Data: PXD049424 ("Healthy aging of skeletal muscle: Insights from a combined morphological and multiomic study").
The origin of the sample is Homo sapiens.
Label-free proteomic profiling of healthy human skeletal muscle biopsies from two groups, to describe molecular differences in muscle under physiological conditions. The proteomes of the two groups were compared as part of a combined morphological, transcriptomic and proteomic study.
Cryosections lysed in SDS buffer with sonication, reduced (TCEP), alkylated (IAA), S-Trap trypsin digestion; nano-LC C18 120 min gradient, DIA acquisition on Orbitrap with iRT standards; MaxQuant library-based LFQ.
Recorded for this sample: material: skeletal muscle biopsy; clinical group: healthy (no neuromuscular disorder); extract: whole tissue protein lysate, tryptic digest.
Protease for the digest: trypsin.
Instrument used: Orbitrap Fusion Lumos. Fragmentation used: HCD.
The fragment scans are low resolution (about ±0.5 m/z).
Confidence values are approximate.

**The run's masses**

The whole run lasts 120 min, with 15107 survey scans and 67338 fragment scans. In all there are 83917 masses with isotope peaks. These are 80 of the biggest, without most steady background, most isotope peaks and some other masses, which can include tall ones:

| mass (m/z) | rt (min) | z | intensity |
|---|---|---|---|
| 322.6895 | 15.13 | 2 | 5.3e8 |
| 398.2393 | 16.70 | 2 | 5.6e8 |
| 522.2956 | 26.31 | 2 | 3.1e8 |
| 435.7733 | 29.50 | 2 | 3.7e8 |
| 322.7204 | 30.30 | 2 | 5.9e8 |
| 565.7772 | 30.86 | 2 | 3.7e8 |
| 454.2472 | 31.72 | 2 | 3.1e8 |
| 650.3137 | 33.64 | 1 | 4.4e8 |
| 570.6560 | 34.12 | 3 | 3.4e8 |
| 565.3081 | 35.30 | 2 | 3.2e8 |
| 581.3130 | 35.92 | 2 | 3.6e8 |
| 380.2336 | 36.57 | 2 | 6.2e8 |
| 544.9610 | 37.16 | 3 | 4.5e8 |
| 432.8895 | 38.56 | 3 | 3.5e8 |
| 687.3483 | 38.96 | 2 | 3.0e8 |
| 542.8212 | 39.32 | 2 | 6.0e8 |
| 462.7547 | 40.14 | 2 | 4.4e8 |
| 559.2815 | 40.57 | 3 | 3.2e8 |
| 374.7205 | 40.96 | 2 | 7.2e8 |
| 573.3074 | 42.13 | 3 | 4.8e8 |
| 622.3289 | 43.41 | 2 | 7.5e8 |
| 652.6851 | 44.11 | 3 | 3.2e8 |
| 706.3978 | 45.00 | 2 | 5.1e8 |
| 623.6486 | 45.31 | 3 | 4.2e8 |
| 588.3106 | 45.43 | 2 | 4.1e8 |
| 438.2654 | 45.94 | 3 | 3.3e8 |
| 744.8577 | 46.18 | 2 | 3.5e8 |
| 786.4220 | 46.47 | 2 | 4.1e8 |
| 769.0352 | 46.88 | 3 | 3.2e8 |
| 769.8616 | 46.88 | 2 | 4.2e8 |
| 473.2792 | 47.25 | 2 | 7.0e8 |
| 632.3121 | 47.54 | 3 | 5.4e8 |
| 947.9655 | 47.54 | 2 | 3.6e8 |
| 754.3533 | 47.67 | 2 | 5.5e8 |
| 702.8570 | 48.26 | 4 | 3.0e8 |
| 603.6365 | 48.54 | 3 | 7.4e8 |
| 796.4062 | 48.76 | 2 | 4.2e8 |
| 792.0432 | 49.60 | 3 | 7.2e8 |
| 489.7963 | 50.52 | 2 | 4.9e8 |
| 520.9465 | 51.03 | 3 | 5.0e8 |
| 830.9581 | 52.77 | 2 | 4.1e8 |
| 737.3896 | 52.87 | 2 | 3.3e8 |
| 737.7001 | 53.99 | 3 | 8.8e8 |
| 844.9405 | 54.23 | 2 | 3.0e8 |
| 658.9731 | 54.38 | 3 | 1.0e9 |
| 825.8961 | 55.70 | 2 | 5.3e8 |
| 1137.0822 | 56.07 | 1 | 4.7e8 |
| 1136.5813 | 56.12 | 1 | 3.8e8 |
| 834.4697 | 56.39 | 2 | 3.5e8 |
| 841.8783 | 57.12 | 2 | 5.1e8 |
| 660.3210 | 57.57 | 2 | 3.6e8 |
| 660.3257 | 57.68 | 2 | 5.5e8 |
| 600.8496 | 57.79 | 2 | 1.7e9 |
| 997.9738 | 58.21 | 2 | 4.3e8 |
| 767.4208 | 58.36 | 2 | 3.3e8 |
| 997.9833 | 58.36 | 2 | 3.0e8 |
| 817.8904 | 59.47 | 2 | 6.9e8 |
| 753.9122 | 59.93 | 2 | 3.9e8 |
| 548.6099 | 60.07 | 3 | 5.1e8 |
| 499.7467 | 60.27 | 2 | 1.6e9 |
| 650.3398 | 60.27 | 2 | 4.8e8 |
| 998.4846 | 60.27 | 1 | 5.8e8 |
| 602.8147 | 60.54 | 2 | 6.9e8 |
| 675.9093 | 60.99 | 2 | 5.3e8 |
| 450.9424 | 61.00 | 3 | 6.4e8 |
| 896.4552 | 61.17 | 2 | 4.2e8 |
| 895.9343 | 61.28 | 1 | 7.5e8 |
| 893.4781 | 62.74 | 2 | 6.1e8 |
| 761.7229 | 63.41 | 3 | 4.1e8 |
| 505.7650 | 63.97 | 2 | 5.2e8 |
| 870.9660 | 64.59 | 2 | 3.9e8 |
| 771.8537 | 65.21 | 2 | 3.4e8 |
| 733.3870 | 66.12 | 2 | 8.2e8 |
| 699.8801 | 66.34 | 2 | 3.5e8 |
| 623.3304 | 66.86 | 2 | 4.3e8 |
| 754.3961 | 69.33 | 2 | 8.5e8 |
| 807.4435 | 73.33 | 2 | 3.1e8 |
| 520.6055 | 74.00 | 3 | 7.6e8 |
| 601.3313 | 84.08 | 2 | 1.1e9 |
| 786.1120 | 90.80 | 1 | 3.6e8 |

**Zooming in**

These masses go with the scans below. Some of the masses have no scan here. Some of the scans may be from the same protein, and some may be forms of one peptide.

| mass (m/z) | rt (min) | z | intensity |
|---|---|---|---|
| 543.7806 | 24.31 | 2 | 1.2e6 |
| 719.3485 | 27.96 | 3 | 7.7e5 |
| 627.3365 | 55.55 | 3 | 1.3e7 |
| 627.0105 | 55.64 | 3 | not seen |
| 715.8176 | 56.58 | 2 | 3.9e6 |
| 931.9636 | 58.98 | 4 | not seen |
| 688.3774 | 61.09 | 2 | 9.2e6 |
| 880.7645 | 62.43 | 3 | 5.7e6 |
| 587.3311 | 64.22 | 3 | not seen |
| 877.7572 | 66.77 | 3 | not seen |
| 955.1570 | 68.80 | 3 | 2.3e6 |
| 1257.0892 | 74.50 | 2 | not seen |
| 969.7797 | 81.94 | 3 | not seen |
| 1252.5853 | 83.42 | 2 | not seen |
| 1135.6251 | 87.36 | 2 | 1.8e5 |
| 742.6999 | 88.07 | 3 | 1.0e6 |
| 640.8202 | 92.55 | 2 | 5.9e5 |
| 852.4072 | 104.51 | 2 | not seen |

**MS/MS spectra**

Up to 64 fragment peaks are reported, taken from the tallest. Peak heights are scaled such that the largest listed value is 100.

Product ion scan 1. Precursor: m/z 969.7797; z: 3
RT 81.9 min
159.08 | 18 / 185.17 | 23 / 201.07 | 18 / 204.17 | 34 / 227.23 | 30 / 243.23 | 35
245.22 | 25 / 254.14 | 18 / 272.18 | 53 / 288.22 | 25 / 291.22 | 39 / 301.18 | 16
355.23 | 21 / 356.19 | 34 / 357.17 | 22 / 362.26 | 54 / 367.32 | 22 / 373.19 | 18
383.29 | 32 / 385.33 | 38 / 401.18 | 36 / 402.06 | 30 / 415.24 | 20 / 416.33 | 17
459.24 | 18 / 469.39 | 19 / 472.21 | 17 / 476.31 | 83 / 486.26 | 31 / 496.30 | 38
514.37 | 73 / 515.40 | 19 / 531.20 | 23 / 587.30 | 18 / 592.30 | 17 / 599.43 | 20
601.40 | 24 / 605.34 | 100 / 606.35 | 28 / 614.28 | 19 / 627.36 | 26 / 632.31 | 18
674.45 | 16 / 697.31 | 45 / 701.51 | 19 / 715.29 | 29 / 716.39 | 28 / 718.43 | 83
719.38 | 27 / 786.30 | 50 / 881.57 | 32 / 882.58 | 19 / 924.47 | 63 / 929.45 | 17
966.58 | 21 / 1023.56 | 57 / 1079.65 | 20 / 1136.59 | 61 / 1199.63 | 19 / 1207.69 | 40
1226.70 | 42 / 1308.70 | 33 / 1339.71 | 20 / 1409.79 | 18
Putative IDs: {"SAILEIPSSTVEDAGQYNC[Trioxidation]YIENASGK": 0.75, "anything else": 0.25}
Fragment annotation: {"y2 +GK": 204.17, "y3 +S": 291.22, "y4 +A": 362.26, "y5 +N": 476.31, "y6 +E": 605.34, "y7 +I": 718.43, "b2 +SA": 159.08, "b3 +I": 272.18, "b4 +L": 385.33, "b5 +E": 514.37, "b6 +I": 627.36, "y5-NH3": 459.24, "y6-H2O": 587.30, "b3-H2O": 254.14, "b4-H2O": 367.32, "b5-H2O": 496.30, "b18-H2O++": 929.45, "b22-H2O++": 1207.69, "a6": 599.43, "y8 or b17++": 881.57, "b5 isotope": 515.40, "y6 isotope": 606.35, "y7 isotope": 719.38}

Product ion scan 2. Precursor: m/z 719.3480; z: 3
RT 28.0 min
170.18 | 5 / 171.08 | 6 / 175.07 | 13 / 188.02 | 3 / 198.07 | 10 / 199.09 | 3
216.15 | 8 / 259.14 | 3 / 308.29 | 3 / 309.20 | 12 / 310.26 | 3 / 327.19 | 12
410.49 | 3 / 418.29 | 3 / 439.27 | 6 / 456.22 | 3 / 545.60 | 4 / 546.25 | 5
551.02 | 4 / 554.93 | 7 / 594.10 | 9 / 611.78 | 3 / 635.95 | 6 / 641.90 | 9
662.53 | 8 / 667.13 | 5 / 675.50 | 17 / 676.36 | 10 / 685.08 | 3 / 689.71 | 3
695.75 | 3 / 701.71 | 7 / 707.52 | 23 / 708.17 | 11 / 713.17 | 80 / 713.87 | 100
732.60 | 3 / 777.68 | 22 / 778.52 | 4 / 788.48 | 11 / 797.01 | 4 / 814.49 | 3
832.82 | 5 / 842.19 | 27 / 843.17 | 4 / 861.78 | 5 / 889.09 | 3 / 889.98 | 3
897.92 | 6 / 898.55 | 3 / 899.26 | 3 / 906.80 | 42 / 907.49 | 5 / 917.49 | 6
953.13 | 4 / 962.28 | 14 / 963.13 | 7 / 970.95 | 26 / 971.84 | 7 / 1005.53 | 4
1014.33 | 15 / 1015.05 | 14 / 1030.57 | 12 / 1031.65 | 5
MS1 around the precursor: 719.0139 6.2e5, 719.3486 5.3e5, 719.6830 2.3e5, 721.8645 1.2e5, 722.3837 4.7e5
Putative IDs: {"QSQEEETHRLEIEEIER selected as M+1": 0.80, "QSQ[Deamidated]EEETHRLEIEEIER": 0.05, "anything else": 0.15}
The extra dalton could be deamidation or an isotope peak.
Fragment annotation for the leading candidate: {"y1 +R": 175.07, "y4 +EIE": 546.25, "y6 +IE": 788.48, "y7 +E": 917.49, "y8 +L": 1030.57, "y9++ +R": 594.10, "y10++ +H": 662.53, "y12++ +ET": 777.68, "y13++ +E": 842.19, "y14++ +E": 906.80, "y15++ +Q": 970.95, "y16++ +S": 1014.33, "b2 +QS": 216.15, "b2-H2O": 198.07, "b3-NH3": 327.19, "b4-NH3": 456.22, "y5 or b11-H2O++": 675.50, "y8 isotope": 1031.65}

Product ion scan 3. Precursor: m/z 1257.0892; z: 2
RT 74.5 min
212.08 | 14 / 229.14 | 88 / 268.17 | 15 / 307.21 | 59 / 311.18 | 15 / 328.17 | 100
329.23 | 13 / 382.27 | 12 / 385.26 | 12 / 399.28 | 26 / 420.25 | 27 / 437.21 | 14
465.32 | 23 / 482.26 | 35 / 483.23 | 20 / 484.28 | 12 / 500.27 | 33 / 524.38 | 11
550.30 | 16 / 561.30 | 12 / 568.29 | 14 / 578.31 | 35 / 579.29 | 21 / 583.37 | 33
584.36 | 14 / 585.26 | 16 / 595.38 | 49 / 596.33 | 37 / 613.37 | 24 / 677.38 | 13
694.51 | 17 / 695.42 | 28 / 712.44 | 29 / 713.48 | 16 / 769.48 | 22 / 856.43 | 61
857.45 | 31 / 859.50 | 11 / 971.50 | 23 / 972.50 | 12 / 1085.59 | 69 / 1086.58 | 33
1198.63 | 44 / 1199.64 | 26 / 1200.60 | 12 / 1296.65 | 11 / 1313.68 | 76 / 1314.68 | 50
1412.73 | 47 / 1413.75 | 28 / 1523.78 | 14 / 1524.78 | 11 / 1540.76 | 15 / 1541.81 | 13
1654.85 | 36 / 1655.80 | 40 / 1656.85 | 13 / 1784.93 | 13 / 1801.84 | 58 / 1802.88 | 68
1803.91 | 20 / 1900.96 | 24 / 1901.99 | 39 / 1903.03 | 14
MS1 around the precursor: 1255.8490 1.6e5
Putative IDs: {"NNVATLVFNQVDINDSGEYIC[Carbamidomethyl]K": 0.90}
Fragment annotation: {"y2 +C[Carbamidomethyl]K": 307.21, "y3 +I": 420.25, "y4 +Y": 583.37, "y6 +GE": 769.48, "y7 +S": 856.43, "y8 +D": 971.50, "y9 +N": 1085.59, "y10 +I": 1198.63, "y11 +D": 1313.68, "y12 +V": 1412.73, "y13 +Q": 1540.76, "y14 +N": 1654.85, "y15 +F": 1801.84, "y16 +V": 1900.96, "b2 +NN": 229.14, "b3 +V": 328.17, "b4 +A": 399.28, "b5 +T": 500.27, "b6 +L": 613.37, "b8 +VF": 859.50, "y11-NH3": 1296.65, "y13-NH3": 1523.78, "b2-NH3": 212.08, "b3-NH3": 311.18, "b4-NH3": 382.27, "b5-H2O": 482.26, "b6-H2O": 595.38, "b7-H2O": 694.51, "b17-NH3": 1784.93, "b7-NH3 or y5-NH3": 695.42, "y5 or b7": 712.44, "y4 isotope": 584.36, "y7 isotope": 857.45, "y8 isotope": 972.50, "y9 isotope": 1086.58, "y10 isotope": 1199.64, "y11 isotope": 1314.68, "y12 isotope": 1413.75, "y13-NH3 isotope": 1524.78, "y13 isotope": 1541.81, "y14 isotope": 1655.80, "y15 isotope": 1802.88}

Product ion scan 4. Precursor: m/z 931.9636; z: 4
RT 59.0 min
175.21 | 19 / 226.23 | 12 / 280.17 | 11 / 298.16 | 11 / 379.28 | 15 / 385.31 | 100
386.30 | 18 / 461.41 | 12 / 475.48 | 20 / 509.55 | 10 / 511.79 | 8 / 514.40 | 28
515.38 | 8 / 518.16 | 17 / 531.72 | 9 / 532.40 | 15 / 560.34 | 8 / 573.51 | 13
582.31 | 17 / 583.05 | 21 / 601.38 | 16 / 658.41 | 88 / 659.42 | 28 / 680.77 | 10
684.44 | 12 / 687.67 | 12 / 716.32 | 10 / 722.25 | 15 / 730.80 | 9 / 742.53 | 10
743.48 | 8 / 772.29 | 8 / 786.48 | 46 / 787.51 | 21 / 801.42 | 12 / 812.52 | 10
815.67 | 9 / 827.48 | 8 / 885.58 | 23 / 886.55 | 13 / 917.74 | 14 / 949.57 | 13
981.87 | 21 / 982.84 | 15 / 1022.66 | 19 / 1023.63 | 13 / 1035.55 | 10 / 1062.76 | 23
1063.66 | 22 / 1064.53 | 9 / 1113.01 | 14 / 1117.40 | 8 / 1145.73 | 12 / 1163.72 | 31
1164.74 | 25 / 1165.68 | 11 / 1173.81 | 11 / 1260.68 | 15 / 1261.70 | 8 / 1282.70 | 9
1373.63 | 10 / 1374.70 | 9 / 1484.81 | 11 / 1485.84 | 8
Putative IDs: {"KPPVFDQHLTPVTVSEGEYVQLSC[Trioxidation]HVQGSEPIR": 0.90}
Fragment annotation: {"y1 +R": 175.21, "y3 +PI": 385.31, "y4 +E": 514.40, "y5 +S": 601.38, "y6 +G": 658.41, "y7 +Q": 786.48, "y8 +V": 885.58, "y9 +H": 1022.66, "y11 +SC[Trioxidation]": 1260.68, "y12 +L": 1373.63, "b2 +KP": 226.23, "b6": 684.44, "b7 +Q": 812.52, "b8 +H": 949.57, "b8++": 475.48, "b9 +L": 1062.76, "b10 +T": 1163.72, "b10++": 582.31, "b18++": 981.87, "y13-NH3": 1484.81, "b10-H2O": 1145.73, "y3 isotope": 386.30, "y4 isotope": 515.38, "y6 isotope": 659.42, "y7 isotope": 787.51, "y8 isotope": 886.55, "y9 isotope": 1023.63, "b10 isotope": 1164.74, "y11 isotope": 1261.70, "y12 isotope": 1374.70, "y13-NH3 isotope": 1485.84}

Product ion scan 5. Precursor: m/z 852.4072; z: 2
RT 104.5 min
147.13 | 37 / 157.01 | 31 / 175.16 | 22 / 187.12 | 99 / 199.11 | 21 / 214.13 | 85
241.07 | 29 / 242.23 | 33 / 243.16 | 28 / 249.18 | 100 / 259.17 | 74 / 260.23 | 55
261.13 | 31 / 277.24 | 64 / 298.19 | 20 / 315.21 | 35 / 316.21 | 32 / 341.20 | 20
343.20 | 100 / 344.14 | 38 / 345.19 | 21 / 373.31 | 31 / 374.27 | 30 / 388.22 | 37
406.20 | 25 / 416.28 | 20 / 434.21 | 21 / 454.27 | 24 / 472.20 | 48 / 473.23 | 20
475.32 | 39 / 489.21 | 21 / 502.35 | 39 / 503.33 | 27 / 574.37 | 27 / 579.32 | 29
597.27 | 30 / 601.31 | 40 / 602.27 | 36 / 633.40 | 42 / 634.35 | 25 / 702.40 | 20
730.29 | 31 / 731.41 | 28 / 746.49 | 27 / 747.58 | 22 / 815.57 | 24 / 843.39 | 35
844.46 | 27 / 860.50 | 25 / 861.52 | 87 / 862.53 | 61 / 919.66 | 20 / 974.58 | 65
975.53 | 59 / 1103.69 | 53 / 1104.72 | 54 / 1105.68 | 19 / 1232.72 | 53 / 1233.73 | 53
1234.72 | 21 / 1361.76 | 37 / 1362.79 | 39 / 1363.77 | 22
Putative IDs: {"[Formyl]-GAGEEEEIDIMELLK": 0.90}
Fragment annotation: {"y1 +K": 147.13, "y3 +LL": 373.31, "y4 +E": 502.35, "y5 +M": 633.40, "y6 +I": 746.49, "y7 +D": 861.52, "y8 +I": 974.58, "y9 +E": 1103.69, "y10 +E": 1232.72, "y11 +E": 1361.76, "b2 +[Formyl]-GA": 157.01, "b3 +G": 214.13, "b4 +E": 343.20, "b5 +E": 472.20, "b6 +E": 601.31, "b7 +E": 730.29, "y2-H2O": 242.23, "b5-H2O": 454.27, "a4": 315.21, "b5 isotope": 473.23, "y7 isotope": 862.53, "y11 isotope": 1362.79}

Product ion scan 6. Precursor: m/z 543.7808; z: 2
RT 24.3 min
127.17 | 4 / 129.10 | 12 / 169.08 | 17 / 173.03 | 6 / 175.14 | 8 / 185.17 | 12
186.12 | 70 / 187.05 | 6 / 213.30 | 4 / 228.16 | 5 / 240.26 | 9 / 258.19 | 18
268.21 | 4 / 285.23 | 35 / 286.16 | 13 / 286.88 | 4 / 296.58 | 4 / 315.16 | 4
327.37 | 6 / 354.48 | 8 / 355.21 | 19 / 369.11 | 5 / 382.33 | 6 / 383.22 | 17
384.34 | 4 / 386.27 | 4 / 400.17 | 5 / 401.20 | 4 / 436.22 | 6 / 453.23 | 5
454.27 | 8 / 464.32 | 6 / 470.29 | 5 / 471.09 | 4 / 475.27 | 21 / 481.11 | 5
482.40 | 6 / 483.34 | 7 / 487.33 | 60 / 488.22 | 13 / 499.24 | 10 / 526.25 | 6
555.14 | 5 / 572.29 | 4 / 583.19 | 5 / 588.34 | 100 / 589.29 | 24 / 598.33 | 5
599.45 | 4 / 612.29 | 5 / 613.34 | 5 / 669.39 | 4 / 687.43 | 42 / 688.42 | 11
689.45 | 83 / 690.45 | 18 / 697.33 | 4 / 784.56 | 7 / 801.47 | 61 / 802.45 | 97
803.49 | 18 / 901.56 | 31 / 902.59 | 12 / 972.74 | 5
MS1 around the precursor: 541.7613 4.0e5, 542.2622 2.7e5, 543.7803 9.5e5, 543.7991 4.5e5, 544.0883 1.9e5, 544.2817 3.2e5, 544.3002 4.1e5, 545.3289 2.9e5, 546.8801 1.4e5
Putative IDs: {"N[Deamidated]GINVTPSQR": 0.98}
Fragment annotation: {"y1 +R": 175.14, "y4 +PSQ": 487.33, "y5 +T": 588.34, "y6 +V": 687.43, "y7 +N": 801.47, "b2 +N[Deamidated]G": 173.03, "b4 +IN": 400.17, "b5 +V": 499.24, "b7 +TP": 697.33, "y2-H2O": 285.23, "y4-NH3": 470.29, "b3-H2O": 268.21, "b4-H2O": 382.33, "b4-NH3": 383.22, "a3": 258.19, "b4-NH3 isotope": 384.34, "y4 isotope": 488.22, "y5 isotope": 589.29, "y6 isotope": 688.42}

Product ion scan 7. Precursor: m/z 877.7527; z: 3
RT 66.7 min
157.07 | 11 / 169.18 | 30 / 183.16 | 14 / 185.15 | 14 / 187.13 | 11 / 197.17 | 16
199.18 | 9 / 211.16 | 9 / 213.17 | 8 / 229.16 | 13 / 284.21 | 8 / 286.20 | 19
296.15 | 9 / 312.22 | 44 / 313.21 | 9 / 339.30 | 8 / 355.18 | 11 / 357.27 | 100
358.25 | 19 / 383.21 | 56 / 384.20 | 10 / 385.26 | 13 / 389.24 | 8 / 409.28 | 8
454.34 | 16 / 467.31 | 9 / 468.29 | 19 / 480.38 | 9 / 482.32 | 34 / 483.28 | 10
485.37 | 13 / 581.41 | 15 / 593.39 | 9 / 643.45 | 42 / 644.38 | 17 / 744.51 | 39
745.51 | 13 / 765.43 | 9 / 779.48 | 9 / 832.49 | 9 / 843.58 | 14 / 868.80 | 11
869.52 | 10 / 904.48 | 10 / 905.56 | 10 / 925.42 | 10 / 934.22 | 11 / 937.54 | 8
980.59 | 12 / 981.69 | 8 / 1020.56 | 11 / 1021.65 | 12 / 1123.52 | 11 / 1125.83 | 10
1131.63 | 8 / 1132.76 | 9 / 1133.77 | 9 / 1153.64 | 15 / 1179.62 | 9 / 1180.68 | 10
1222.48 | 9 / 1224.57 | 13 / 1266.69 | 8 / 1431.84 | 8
Putative IDs: {"LAPVDAVVGESADFEC[Trioxidation]HVTGTQPIK": 0.90}
Fragment annotation: {"y3 +PIK": 357.27, "y4 +Q": 485.37, "y6 +GT": 643.45, "y7 +T": 744.51, "y8 +V": 843.58, "y9 +H": 980.59, "y10 +C[Trioxidation]": 1131.63, "y16++": 905.56, "y17++ +G": 934.22, "b2 +LA": 185.15, "b6++": 284.21, "b8 +VV": 765.43, "b8++": 383.21, "y3-H2O": 339.30, "y4-H2O": 467.31, "b11-H2O": 1020.56, "y4-NH3 or a5": 468.29, "b13 or y23++": 1224.57, "y3 isotope": 358.25, "y6 isotope": 644.38, "y7 isotope": 745.51, "y9 isotope": 981.69}

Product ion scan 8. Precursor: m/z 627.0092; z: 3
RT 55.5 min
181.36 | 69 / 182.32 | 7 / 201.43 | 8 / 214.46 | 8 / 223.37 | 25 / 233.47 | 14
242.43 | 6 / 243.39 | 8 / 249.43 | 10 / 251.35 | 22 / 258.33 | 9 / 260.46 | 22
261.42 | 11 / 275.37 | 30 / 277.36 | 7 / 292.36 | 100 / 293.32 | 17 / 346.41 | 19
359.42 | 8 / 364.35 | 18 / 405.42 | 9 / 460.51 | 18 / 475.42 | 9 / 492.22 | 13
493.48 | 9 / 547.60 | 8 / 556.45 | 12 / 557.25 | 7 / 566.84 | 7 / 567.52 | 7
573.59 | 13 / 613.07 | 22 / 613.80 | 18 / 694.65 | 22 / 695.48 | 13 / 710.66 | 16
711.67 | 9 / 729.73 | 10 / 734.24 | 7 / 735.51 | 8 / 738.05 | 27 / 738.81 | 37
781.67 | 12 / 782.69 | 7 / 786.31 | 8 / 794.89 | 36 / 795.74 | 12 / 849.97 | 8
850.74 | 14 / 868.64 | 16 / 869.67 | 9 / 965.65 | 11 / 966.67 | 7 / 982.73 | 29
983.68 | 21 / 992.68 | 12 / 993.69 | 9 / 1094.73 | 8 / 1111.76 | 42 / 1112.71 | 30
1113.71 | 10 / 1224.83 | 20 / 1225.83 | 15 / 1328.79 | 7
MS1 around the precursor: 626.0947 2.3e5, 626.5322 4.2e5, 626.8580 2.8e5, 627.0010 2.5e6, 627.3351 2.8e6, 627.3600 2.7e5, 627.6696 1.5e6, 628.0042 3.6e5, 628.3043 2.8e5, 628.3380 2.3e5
Putative IDs: {"YQISYLENSAHLTVLK": 0.90}
Fragment annotation: {"y2 +LK": 260.46, "y3 +V": 359.42, "y4 +T": 460.51, "y5 +L": 573.59, "y6 +H": 710.66, "y7 +A": 781.67, "y8 +S": 868.64, "y9 +N": 982.73, "y9++": 492.22, "y10 +E": 1111.76, "y10++": 556.45, "y11 +L": 1224.83, "y11++": 613.07, "y12++ +Y": 694.65, "y13++ +S": 738.05, "y14++ +I": 794.89, "b2 +YQ": 292.36, "b3 +I": 405.42, "y2-H2O": 242.43, "y2-NH3": 243.39, "y9-NH3": 965.65, "y10-NH3": 1094.73, "y10-H2O++": 547.60, "b4-NH3": 475.42, "y6 isotope": 711.67, "y7 isotope": 782.69, "y8 isotope": 869.67, "y9-NH3 isotope": 966.67, "y9 isotope": 983.68, "y10 isotope": 1112.71, "y11 isotope": 1225.83}

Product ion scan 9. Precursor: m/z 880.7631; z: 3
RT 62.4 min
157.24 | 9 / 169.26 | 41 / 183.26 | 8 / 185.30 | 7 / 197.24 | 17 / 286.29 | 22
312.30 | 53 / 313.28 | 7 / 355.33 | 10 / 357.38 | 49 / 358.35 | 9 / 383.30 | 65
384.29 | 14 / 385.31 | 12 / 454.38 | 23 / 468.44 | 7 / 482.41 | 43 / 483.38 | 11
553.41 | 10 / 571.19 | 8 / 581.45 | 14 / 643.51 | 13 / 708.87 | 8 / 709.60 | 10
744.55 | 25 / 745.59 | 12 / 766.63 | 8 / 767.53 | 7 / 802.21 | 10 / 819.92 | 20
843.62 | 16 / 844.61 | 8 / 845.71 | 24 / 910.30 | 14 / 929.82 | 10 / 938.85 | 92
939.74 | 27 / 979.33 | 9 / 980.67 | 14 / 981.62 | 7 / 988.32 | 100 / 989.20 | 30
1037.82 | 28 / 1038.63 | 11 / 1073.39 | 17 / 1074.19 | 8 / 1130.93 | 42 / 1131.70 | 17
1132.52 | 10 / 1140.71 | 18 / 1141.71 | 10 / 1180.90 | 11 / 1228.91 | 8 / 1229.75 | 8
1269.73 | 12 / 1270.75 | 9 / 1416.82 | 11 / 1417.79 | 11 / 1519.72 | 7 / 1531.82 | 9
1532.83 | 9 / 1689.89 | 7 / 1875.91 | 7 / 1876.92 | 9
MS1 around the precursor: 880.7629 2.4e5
Against scan 7, this peptide measures about 9.03 Da heavier. Shared peaks include that scan's b2, b8++, y3, y6, y7, y8 and y9. Moved by the same mass, divided by the ion's charge: scan 7's y10 to 1140.71, y16++ to 910.30, y17++ to 938.85.
Putative IDs: {"LAPVDAVVGESADFEC[Carbamidomethyl]HVTGTQPIK": 0.90}
Fragment annotation: {"y3 +PIK": 357.38, "y6 +GTQ": 643.51, "y7 +T": 744.55, "y8 +V": 843.62, "y9 +H": 980.67, "y10 +C[Carbamidomethyl]": 1140.71, "y10++": 571.19, "y11 +E": 1269.73, "y12 +F": 1416.82, "y12++": 708.87, "y13 +D": 1531.82, "y13++": 766.63, "y14++ +A": 802.21, "y15 +S": 1689.89, "y15++": 845.71, "y16++ +E": 910.30, "y17 +G": 1875.91, "y17++": 938.85, "y18++ +V": 988.32, "y19++ +V": 1037.82, "y20++ +A": 1073.39, "y21++ +D": 1130.93, "y23++ +PV": 1228.91, "b2 +LA": 185.30, "b8++": 383.30, "a2": 157.24, "y3 isotope": 358.35, "y7 isotope": 745.59, "y8 isotope": 844.61, "y9 isotope": 981.62, "y10 isotope": 1141.71, "y11 isotope": 1270.75, "y12 isotope": 1417.79, "y13 isotope": 1532.83, "y17 isotope": 1876.92}

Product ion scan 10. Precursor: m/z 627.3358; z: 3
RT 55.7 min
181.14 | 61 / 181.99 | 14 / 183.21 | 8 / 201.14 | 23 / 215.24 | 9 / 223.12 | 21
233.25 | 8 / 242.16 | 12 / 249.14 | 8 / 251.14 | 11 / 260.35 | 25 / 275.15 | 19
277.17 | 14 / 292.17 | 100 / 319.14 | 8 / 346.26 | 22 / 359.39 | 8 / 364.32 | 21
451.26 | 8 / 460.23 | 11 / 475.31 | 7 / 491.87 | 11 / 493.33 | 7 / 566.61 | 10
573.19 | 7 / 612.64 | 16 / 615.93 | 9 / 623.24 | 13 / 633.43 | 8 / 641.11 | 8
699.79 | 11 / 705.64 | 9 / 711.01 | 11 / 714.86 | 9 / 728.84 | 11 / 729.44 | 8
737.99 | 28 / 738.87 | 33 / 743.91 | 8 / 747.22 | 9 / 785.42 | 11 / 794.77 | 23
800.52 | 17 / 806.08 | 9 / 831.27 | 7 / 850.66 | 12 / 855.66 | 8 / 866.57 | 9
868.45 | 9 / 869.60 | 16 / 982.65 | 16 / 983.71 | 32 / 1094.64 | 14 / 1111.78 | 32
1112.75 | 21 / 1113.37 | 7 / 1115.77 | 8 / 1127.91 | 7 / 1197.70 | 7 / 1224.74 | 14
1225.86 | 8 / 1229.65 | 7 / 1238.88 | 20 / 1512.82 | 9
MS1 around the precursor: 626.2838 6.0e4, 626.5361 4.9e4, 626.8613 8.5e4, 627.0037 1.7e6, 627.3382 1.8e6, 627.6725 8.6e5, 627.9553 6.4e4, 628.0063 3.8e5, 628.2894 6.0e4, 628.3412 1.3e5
Putative IDs: {"YQISYLENSAHLTVLK selected as M+1": 0.60, "anything else": 0.40}
Fragment annotation: {"y2 +LK": 260.35, "y3 +V": 359.39, "y8": 868.45, "y9 +N": 982.65, "y9++": 491.87, "y10 +E": 1111.78, "y11 +L": 1224.74, "y13++ +SY": 737.99, "y14++ +I": 794.77, "b2 +YQ": 292.17, "y2-H2O": 242.16, "y10-NH3": 1094.64, "b2-NH3": 275.15, "b4-NH3": 475.31, "y10 isotope": 1112.75, "y11 isotope": 1225.86}

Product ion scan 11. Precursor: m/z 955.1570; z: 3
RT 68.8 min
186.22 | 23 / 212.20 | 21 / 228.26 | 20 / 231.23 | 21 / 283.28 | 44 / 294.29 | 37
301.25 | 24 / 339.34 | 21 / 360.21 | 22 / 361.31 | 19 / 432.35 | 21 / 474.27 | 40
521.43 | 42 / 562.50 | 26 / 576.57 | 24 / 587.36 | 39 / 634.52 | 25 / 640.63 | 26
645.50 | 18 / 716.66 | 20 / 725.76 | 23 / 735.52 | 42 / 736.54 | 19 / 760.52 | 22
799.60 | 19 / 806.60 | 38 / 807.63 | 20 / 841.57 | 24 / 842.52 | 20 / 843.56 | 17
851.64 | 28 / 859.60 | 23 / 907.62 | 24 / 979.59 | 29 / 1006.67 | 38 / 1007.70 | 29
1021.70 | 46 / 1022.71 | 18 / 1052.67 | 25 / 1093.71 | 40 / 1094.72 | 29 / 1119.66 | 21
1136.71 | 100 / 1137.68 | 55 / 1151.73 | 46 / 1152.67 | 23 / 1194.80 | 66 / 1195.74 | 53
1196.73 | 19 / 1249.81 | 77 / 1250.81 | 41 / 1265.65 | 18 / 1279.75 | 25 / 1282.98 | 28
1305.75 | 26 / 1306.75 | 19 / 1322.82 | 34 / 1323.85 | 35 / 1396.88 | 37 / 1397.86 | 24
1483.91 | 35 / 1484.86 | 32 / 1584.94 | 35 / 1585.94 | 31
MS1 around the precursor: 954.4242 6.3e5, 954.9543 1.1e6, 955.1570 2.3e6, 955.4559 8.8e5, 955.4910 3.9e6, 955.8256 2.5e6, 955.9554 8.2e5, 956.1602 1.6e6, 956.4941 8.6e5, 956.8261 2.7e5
Putative IDs: {"DGKPLKDSPNVQTSFLDNTATLNIFK": 0.90}
Fragment annotation: {"y2 +FK": 294.29, "y4 +NI": 521.43, "y5 +L": 634.52, "y6 +T": 735.52, "y7 +A": 806.60, "y8 +T": 907.62, "y9 +N": 1021.70, "y10 +D": 1136.71, "y11 +L": 1249.81, "y12 +F": 1396.88, "y13 +S": 1483.91, "y14 +T": 1584.94, "b3 +DGK": 301.25, "b8": 841.57, "b10 +PN": 1052.67, "b11 +V": 1151.73, "b11++": 576.57, "b12 +Q": 1279.75, "b12++": 640.63, "y10-NH3": 1119.66, "b3-H2O": 283.28, "y7 isotope": 807.63, "y9 isotope": 1022.71, "y10 isotope": 1137.68, "b11 isotope": 1152.67, "y11 isotope": 1250.81, "y12 isotope": 1397.86, "y13 isotope": 1484.86, "y14 isotope": 1585.94}

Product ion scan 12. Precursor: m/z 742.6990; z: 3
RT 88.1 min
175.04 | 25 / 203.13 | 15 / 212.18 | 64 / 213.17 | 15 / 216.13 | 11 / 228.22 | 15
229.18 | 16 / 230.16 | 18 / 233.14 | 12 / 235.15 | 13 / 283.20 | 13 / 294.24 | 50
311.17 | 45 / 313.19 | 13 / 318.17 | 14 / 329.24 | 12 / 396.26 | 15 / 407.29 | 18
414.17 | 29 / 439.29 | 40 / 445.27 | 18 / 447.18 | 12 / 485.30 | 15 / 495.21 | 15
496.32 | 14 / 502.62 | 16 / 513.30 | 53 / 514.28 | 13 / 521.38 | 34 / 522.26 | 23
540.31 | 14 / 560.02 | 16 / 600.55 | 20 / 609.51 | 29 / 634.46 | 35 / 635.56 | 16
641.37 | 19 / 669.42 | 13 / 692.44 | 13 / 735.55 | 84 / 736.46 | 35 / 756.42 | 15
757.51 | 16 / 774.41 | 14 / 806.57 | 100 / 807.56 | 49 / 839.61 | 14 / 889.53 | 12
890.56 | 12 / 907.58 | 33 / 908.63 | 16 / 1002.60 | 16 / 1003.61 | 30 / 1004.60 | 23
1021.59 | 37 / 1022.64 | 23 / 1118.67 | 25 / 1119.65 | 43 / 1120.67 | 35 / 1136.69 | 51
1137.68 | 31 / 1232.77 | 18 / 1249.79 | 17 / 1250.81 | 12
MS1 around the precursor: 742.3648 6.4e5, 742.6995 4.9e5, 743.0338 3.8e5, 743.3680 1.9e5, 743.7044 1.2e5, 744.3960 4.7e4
Putative IDs: {"DSPNVQ[Deamidated]TSFLDNTATLNIFK": 0.45, "DSPNVQTSFLDNTATLNIFK selected as M+1": 0.25, "DSPNVQTSFLDN[Deamidated]TATLNIFK": 0.10, "DSPNVQTSFLDNTATLN[Deamidated]IFK": 0.05, "anything else": 0.15}
Fragment annotation for the leading candidate: {"y2 +FK": 294.24, "y3 +I": 407.29, "y4 +N": 521.38, "y5 +L": 634.46, "y6 +T": 735.55, "y7 +A": 806.57, "y8 +T": 907.58, "y9 +N": 1021.59, "y10 +D": 1136.69, "y11 +L": 1249.79, "b2 +DS": 203.13, "b4 +PN": 414.17, "b5 +V": 513.30, "y8-H2O": 889.53, "y8-NH3": 890.56, "y10-H2O": 1118.67, "y10-H2O++": 560.02, "b4-H2O": 396.26, "b5-H2O": 495.21, "a2": 175.04, "a5": 485.30, "y9-H2O or y18-H2O++": 1003.61, "b5 isotope": 514.28, "y5 isotope": 635.56, "y6 isotope": 736.46, "y7 isotope": 807.56, "y8 isotope": 908.63, "y9 isotope": 1022.64, "y10 isotope": 1137.68, "y11 isotope": 1250.81}

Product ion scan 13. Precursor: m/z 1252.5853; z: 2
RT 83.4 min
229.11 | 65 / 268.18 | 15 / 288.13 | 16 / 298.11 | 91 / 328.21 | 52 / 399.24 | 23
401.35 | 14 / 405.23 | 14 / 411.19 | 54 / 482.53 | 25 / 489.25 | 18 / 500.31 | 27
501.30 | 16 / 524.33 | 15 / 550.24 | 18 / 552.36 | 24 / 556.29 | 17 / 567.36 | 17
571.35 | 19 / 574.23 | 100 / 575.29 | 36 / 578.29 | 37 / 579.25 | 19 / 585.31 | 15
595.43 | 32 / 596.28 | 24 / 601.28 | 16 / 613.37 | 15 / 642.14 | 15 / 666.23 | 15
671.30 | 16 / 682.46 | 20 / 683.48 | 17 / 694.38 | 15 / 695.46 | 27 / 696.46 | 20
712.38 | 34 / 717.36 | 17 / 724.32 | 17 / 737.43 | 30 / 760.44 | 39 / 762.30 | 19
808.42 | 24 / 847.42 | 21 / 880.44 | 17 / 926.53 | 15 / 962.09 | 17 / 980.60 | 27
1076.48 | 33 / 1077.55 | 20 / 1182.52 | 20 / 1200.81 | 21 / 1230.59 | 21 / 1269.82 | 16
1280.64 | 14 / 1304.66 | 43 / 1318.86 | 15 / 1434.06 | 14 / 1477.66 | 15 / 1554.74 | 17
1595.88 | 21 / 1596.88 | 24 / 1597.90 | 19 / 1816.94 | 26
Against scan 3, this peptide measures about 9.01 Da lighter. Recurring here: scan 3's b2, b3, b4, b5 and b6. Moved by the same mass: that scan's y2 to 298.11, y3 to 411.19, y4 to 574.23, y6 to 760.44, y7 to 847.42.
Putative IDs: {"NNVATLVFNQVDINDSGEYIC[Trioxidation]K": 0.70, "anything else": 0.30}
Fragment annotation: {"y2 +C[Trioxidation]K": 298.11, "y3 +I": 411.19, "y4 +Y": 574.23, "y6 +GE": 760.44, "y7 +S": 847.42, "y9 +ND": 1076.48, "y11 +DI": 1304.66, "b2 +NN": 229.11, "b3 +V": 328.21, "b4 +A": 399.24, "b5 +T": 500.31, "b6 +L": 613.37, "b7 +V": 712.38, "b11": 1200.81, "y4-H2O": 556.29, "b6-H2O": 595.43, "b7-H2O": 694.38, "b7-NH3": 695.46, "a6": 585.31, "y4 isotope": 575.29, "y9 isotope": 1077.55}

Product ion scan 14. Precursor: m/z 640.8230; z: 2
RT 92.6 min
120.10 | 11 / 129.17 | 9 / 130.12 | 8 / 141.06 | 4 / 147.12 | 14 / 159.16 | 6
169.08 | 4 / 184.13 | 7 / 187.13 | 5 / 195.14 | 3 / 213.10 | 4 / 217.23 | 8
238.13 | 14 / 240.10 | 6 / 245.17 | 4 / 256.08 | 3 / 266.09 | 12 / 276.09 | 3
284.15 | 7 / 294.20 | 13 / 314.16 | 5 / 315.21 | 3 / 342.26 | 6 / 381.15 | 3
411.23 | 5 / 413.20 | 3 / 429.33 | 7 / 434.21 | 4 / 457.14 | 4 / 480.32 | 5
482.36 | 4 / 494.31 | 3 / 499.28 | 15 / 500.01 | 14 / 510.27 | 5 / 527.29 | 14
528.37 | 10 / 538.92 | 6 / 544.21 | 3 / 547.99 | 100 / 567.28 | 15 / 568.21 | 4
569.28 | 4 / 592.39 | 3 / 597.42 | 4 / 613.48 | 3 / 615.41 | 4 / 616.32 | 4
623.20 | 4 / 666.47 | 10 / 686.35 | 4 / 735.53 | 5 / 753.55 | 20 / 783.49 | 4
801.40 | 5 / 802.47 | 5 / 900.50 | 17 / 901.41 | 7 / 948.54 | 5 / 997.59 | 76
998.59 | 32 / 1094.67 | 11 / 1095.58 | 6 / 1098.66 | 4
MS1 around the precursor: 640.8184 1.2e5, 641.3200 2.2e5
Putative IDs: {"[Formyl]-GTPPFSVSWFK": 0.85, "anything else": 0.15}
Fragment annotation: {"y1 +K": 147.12, "y2 +F": 294.20, "y3 +W": 480.32, "y4 +S": 567.28, "y5 +V": 666.47, "y6 +S": 753.55, "y7 +F": 900.50, "y8 +P": 997.59, "y8++": 499.28, "y9 +P": 1094.67, "y9++": 547.99, "b2 +[Formyl]-GT": 187.13, "b3 +P": 284.15, "b4 +P": 381.15, "b6 +FS": 615.41, "b8 +VS": 801.40, "y1-H2O": 129.17, "y6-H2O": 735.53, "b2-H2O": 169.08, "b3-H2O": 266.09, "b5-H2O": 510.27, "b6-H2O": 597.42, "b8-H2O": 783.49, "a3": 256.08, "Imm-F": 120.10, "y4 isotope": 568.21, "y7 isotope": 901.41, "y8 isotope": 998.59, "y9 isotope": 1095.58}

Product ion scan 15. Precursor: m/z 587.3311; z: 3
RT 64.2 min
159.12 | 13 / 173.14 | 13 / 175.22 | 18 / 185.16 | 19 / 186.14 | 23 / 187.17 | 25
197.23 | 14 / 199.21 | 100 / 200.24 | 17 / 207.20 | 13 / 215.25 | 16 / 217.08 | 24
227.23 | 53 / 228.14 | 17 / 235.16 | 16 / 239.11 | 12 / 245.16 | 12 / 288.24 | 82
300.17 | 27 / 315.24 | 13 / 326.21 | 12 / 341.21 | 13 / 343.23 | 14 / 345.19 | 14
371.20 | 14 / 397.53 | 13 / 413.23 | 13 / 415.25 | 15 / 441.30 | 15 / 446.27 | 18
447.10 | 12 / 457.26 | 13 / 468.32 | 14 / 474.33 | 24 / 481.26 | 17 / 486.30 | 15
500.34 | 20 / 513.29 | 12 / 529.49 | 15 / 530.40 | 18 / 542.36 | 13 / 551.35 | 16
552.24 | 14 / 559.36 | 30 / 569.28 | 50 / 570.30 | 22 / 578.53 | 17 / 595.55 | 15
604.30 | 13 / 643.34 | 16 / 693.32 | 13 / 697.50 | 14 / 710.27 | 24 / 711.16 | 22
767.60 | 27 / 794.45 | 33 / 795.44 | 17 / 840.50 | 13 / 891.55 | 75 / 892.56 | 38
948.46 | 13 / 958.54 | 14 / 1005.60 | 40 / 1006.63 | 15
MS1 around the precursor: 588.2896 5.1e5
Putative IDs: {"LILTEGKNPPFFDIR": 0.99}
Fragment annotation: {"y1 +R": 175.22, "y2 +I": 288.24, "y5 +FFD": 697.50, "y6 +P": 794.45, "y7 +P": 891.55, "y7++": 446.27, "y8 +N": 1005.60, "y13++": 767.60, "b2 +LI": 227.23, "b4 +LT": 441.30, "a2": 199.21, "a5": 542.36, "y6 isotope": 795.44, "y7 isotope": 892.56, "y8 isotope": 1006.63}

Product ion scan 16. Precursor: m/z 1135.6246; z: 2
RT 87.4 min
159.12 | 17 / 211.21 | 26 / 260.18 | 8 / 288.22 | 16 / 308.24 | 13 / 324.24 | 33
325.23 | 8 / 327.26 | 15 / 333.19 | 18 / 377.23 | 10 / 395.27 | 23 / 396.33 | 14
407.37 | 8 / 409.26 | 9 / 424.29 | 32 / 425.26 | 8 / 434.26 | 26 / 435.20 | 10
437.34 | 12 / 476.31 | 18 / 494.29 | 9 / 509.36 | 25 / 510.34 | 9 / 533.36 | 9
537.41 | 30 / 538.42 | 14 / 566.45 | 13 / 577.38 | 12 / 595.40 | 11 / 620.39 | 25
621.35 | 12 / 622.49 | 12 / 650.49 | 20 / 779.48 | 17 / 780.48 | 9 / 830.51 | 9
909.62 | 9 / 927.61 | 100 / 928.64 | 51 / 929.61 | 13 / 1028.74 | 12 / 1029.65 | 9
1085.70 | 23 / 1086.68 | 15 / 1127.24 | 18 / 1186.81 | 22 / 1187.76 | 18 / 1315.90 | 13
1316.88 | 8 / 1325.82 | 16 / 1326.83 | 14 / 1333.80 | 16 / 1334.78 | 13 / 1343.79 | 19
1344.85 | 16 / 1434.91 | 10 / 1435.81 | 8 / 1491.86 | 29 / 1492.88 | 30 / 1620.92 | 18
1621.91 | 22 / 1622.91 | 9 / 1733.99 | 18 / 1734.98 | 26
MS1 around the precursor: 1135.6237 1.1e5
Putative IDs: {"[Formyl]-GKPLILEGTFTGTPPISVTWK": 0.65, "GK[Formyl]PLILEGTFTGTPPISVTWK": 0.20, "anything else": 0.15}
Same sequence; the site is what is uncertain.
Fragment annotation for the leading candidate: {"y2 +WK": 333.19, "y3 +T": 434.26, "y4 +V": 533.36, "y5 +S": 620.39, "y7 +PI": 830.51, "y8 +P": 927.61, "y9 +T": 1028.74, "y10 +G": 1085.70, "y11 +T": 1186.81, "y12 +F": 1333.80, "y13 +T": 1434.91, "y14 +G": 1491.86, "y15 +E": 1620.92, "y16 +L": 1733.99, "b4": 424.29, "b5 +I": 537.41, "b6 +L": 650.49, "b7 +E": 779.48, "b13": 1343.79, "b4-NH3": 407.37, "b13-H2O": 1325.82, "a5": 509.36, "a6": 622.49, "a9 or y8-H2O": 909.62, "Imm-W": 159.12, "b4 isotope": 425.26, "y3 isotope": 435.20, "b5 isotope": 538.42, "y5 isotope": 621.35, "b7 isotope": 780.48, "y8 isotope": 928.64, "y9 isotope": 1029.65, "y10 isotope": 1086.68, "y11 isotope": 1187.76, "b13-H2O isotope": 1326.83, "y12 isotope": 1334.78, "b13 isotope": 1344.85, "y13 isotope": 1435.81, "y14 isotope": 1492.88, "y15 isotope": 1621.91}

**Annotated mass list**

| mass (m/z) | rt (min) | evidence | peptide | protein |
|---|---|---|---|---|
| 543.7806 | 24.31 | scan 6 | N[Deamidated]GINVTPSQR | TTN |
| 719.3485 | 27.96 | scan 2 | QSQEEETHRLEIEEIER selected as M+1 (uncertain) | TTN |
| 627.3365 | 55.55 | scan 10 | YQISYLENSAHLTVLK selected as M+1 (uncertain) | TTN, if the peptide is right |
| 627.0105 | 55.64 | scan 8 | YQISYLENSAHLTVLK | TTN |
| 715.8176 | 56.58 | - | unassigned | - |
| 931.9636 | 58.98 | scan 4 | KPPVFDQHLTPVTVSEGEYVQLSC[Trioxidation]HVQGSEPIR | TTN |
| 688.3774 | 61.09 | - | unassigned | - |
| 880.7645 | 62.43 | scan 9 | LAPVDAVVGESADFEC[Carbamidomethyl]HVTGTQPIK | TTN |
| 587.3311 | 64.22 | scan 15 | LILTEGKNPPFFDIR | TTN |
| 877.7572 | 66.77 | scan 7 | LAPVDAVVGESADFEC[Trioxidation]HVTGTQPIK | TTN |
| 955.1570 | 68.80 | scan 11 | DGKPLKDSPNVQTSFLDNTATLNIFK | TTN |
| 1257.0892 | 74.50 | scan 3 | NNVATLVFNQVDINDSGEYIC[Carbamidomethyl]K | TTN |
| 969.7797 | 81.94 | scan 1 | SAILEIPSSTVEDAGQYNC[Trioxidation]YIENASGK (uncertain) | TTN, if the peptide is right |
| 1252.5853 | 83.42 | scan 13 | NNVATLVFNQVDINDSGEYIC[Trioxidation]K (uncertain) | TTN, if the peptide is right |
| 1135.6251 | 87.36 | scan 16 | [Formyl]-GKPLILEGTFTGTPPISVTWK (site uncertain) | TTN |
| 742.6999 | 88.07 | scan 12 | DSPNVQ[Deamidated]TSFLDNTATLNIFK (only a guess) | TTN, if the peptide is right |
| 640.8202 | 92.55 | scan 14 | [Formyl]-GTPPFSVSWFK | TTN |
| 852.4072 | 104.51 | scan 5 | [Formyl]-GAGEEEEIDIMELLK | TTN |

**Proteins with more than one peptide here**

- Scans 2, 3, 4, 5, 6, 7, 8, 9, 11, 14, 15 and 16: 11 peptides of Titin (TTN, Q8WZ42). These scans cover residues 8727-8737, 8809-8829, 8831-8840, 8940-8961, 9020-9045, 9071-9110, 9126-9141, 9271-9303, 9497-9511 and 9542-9558 of its 34350 residues. Scans 1, 10, 12 and 13 may belong here too.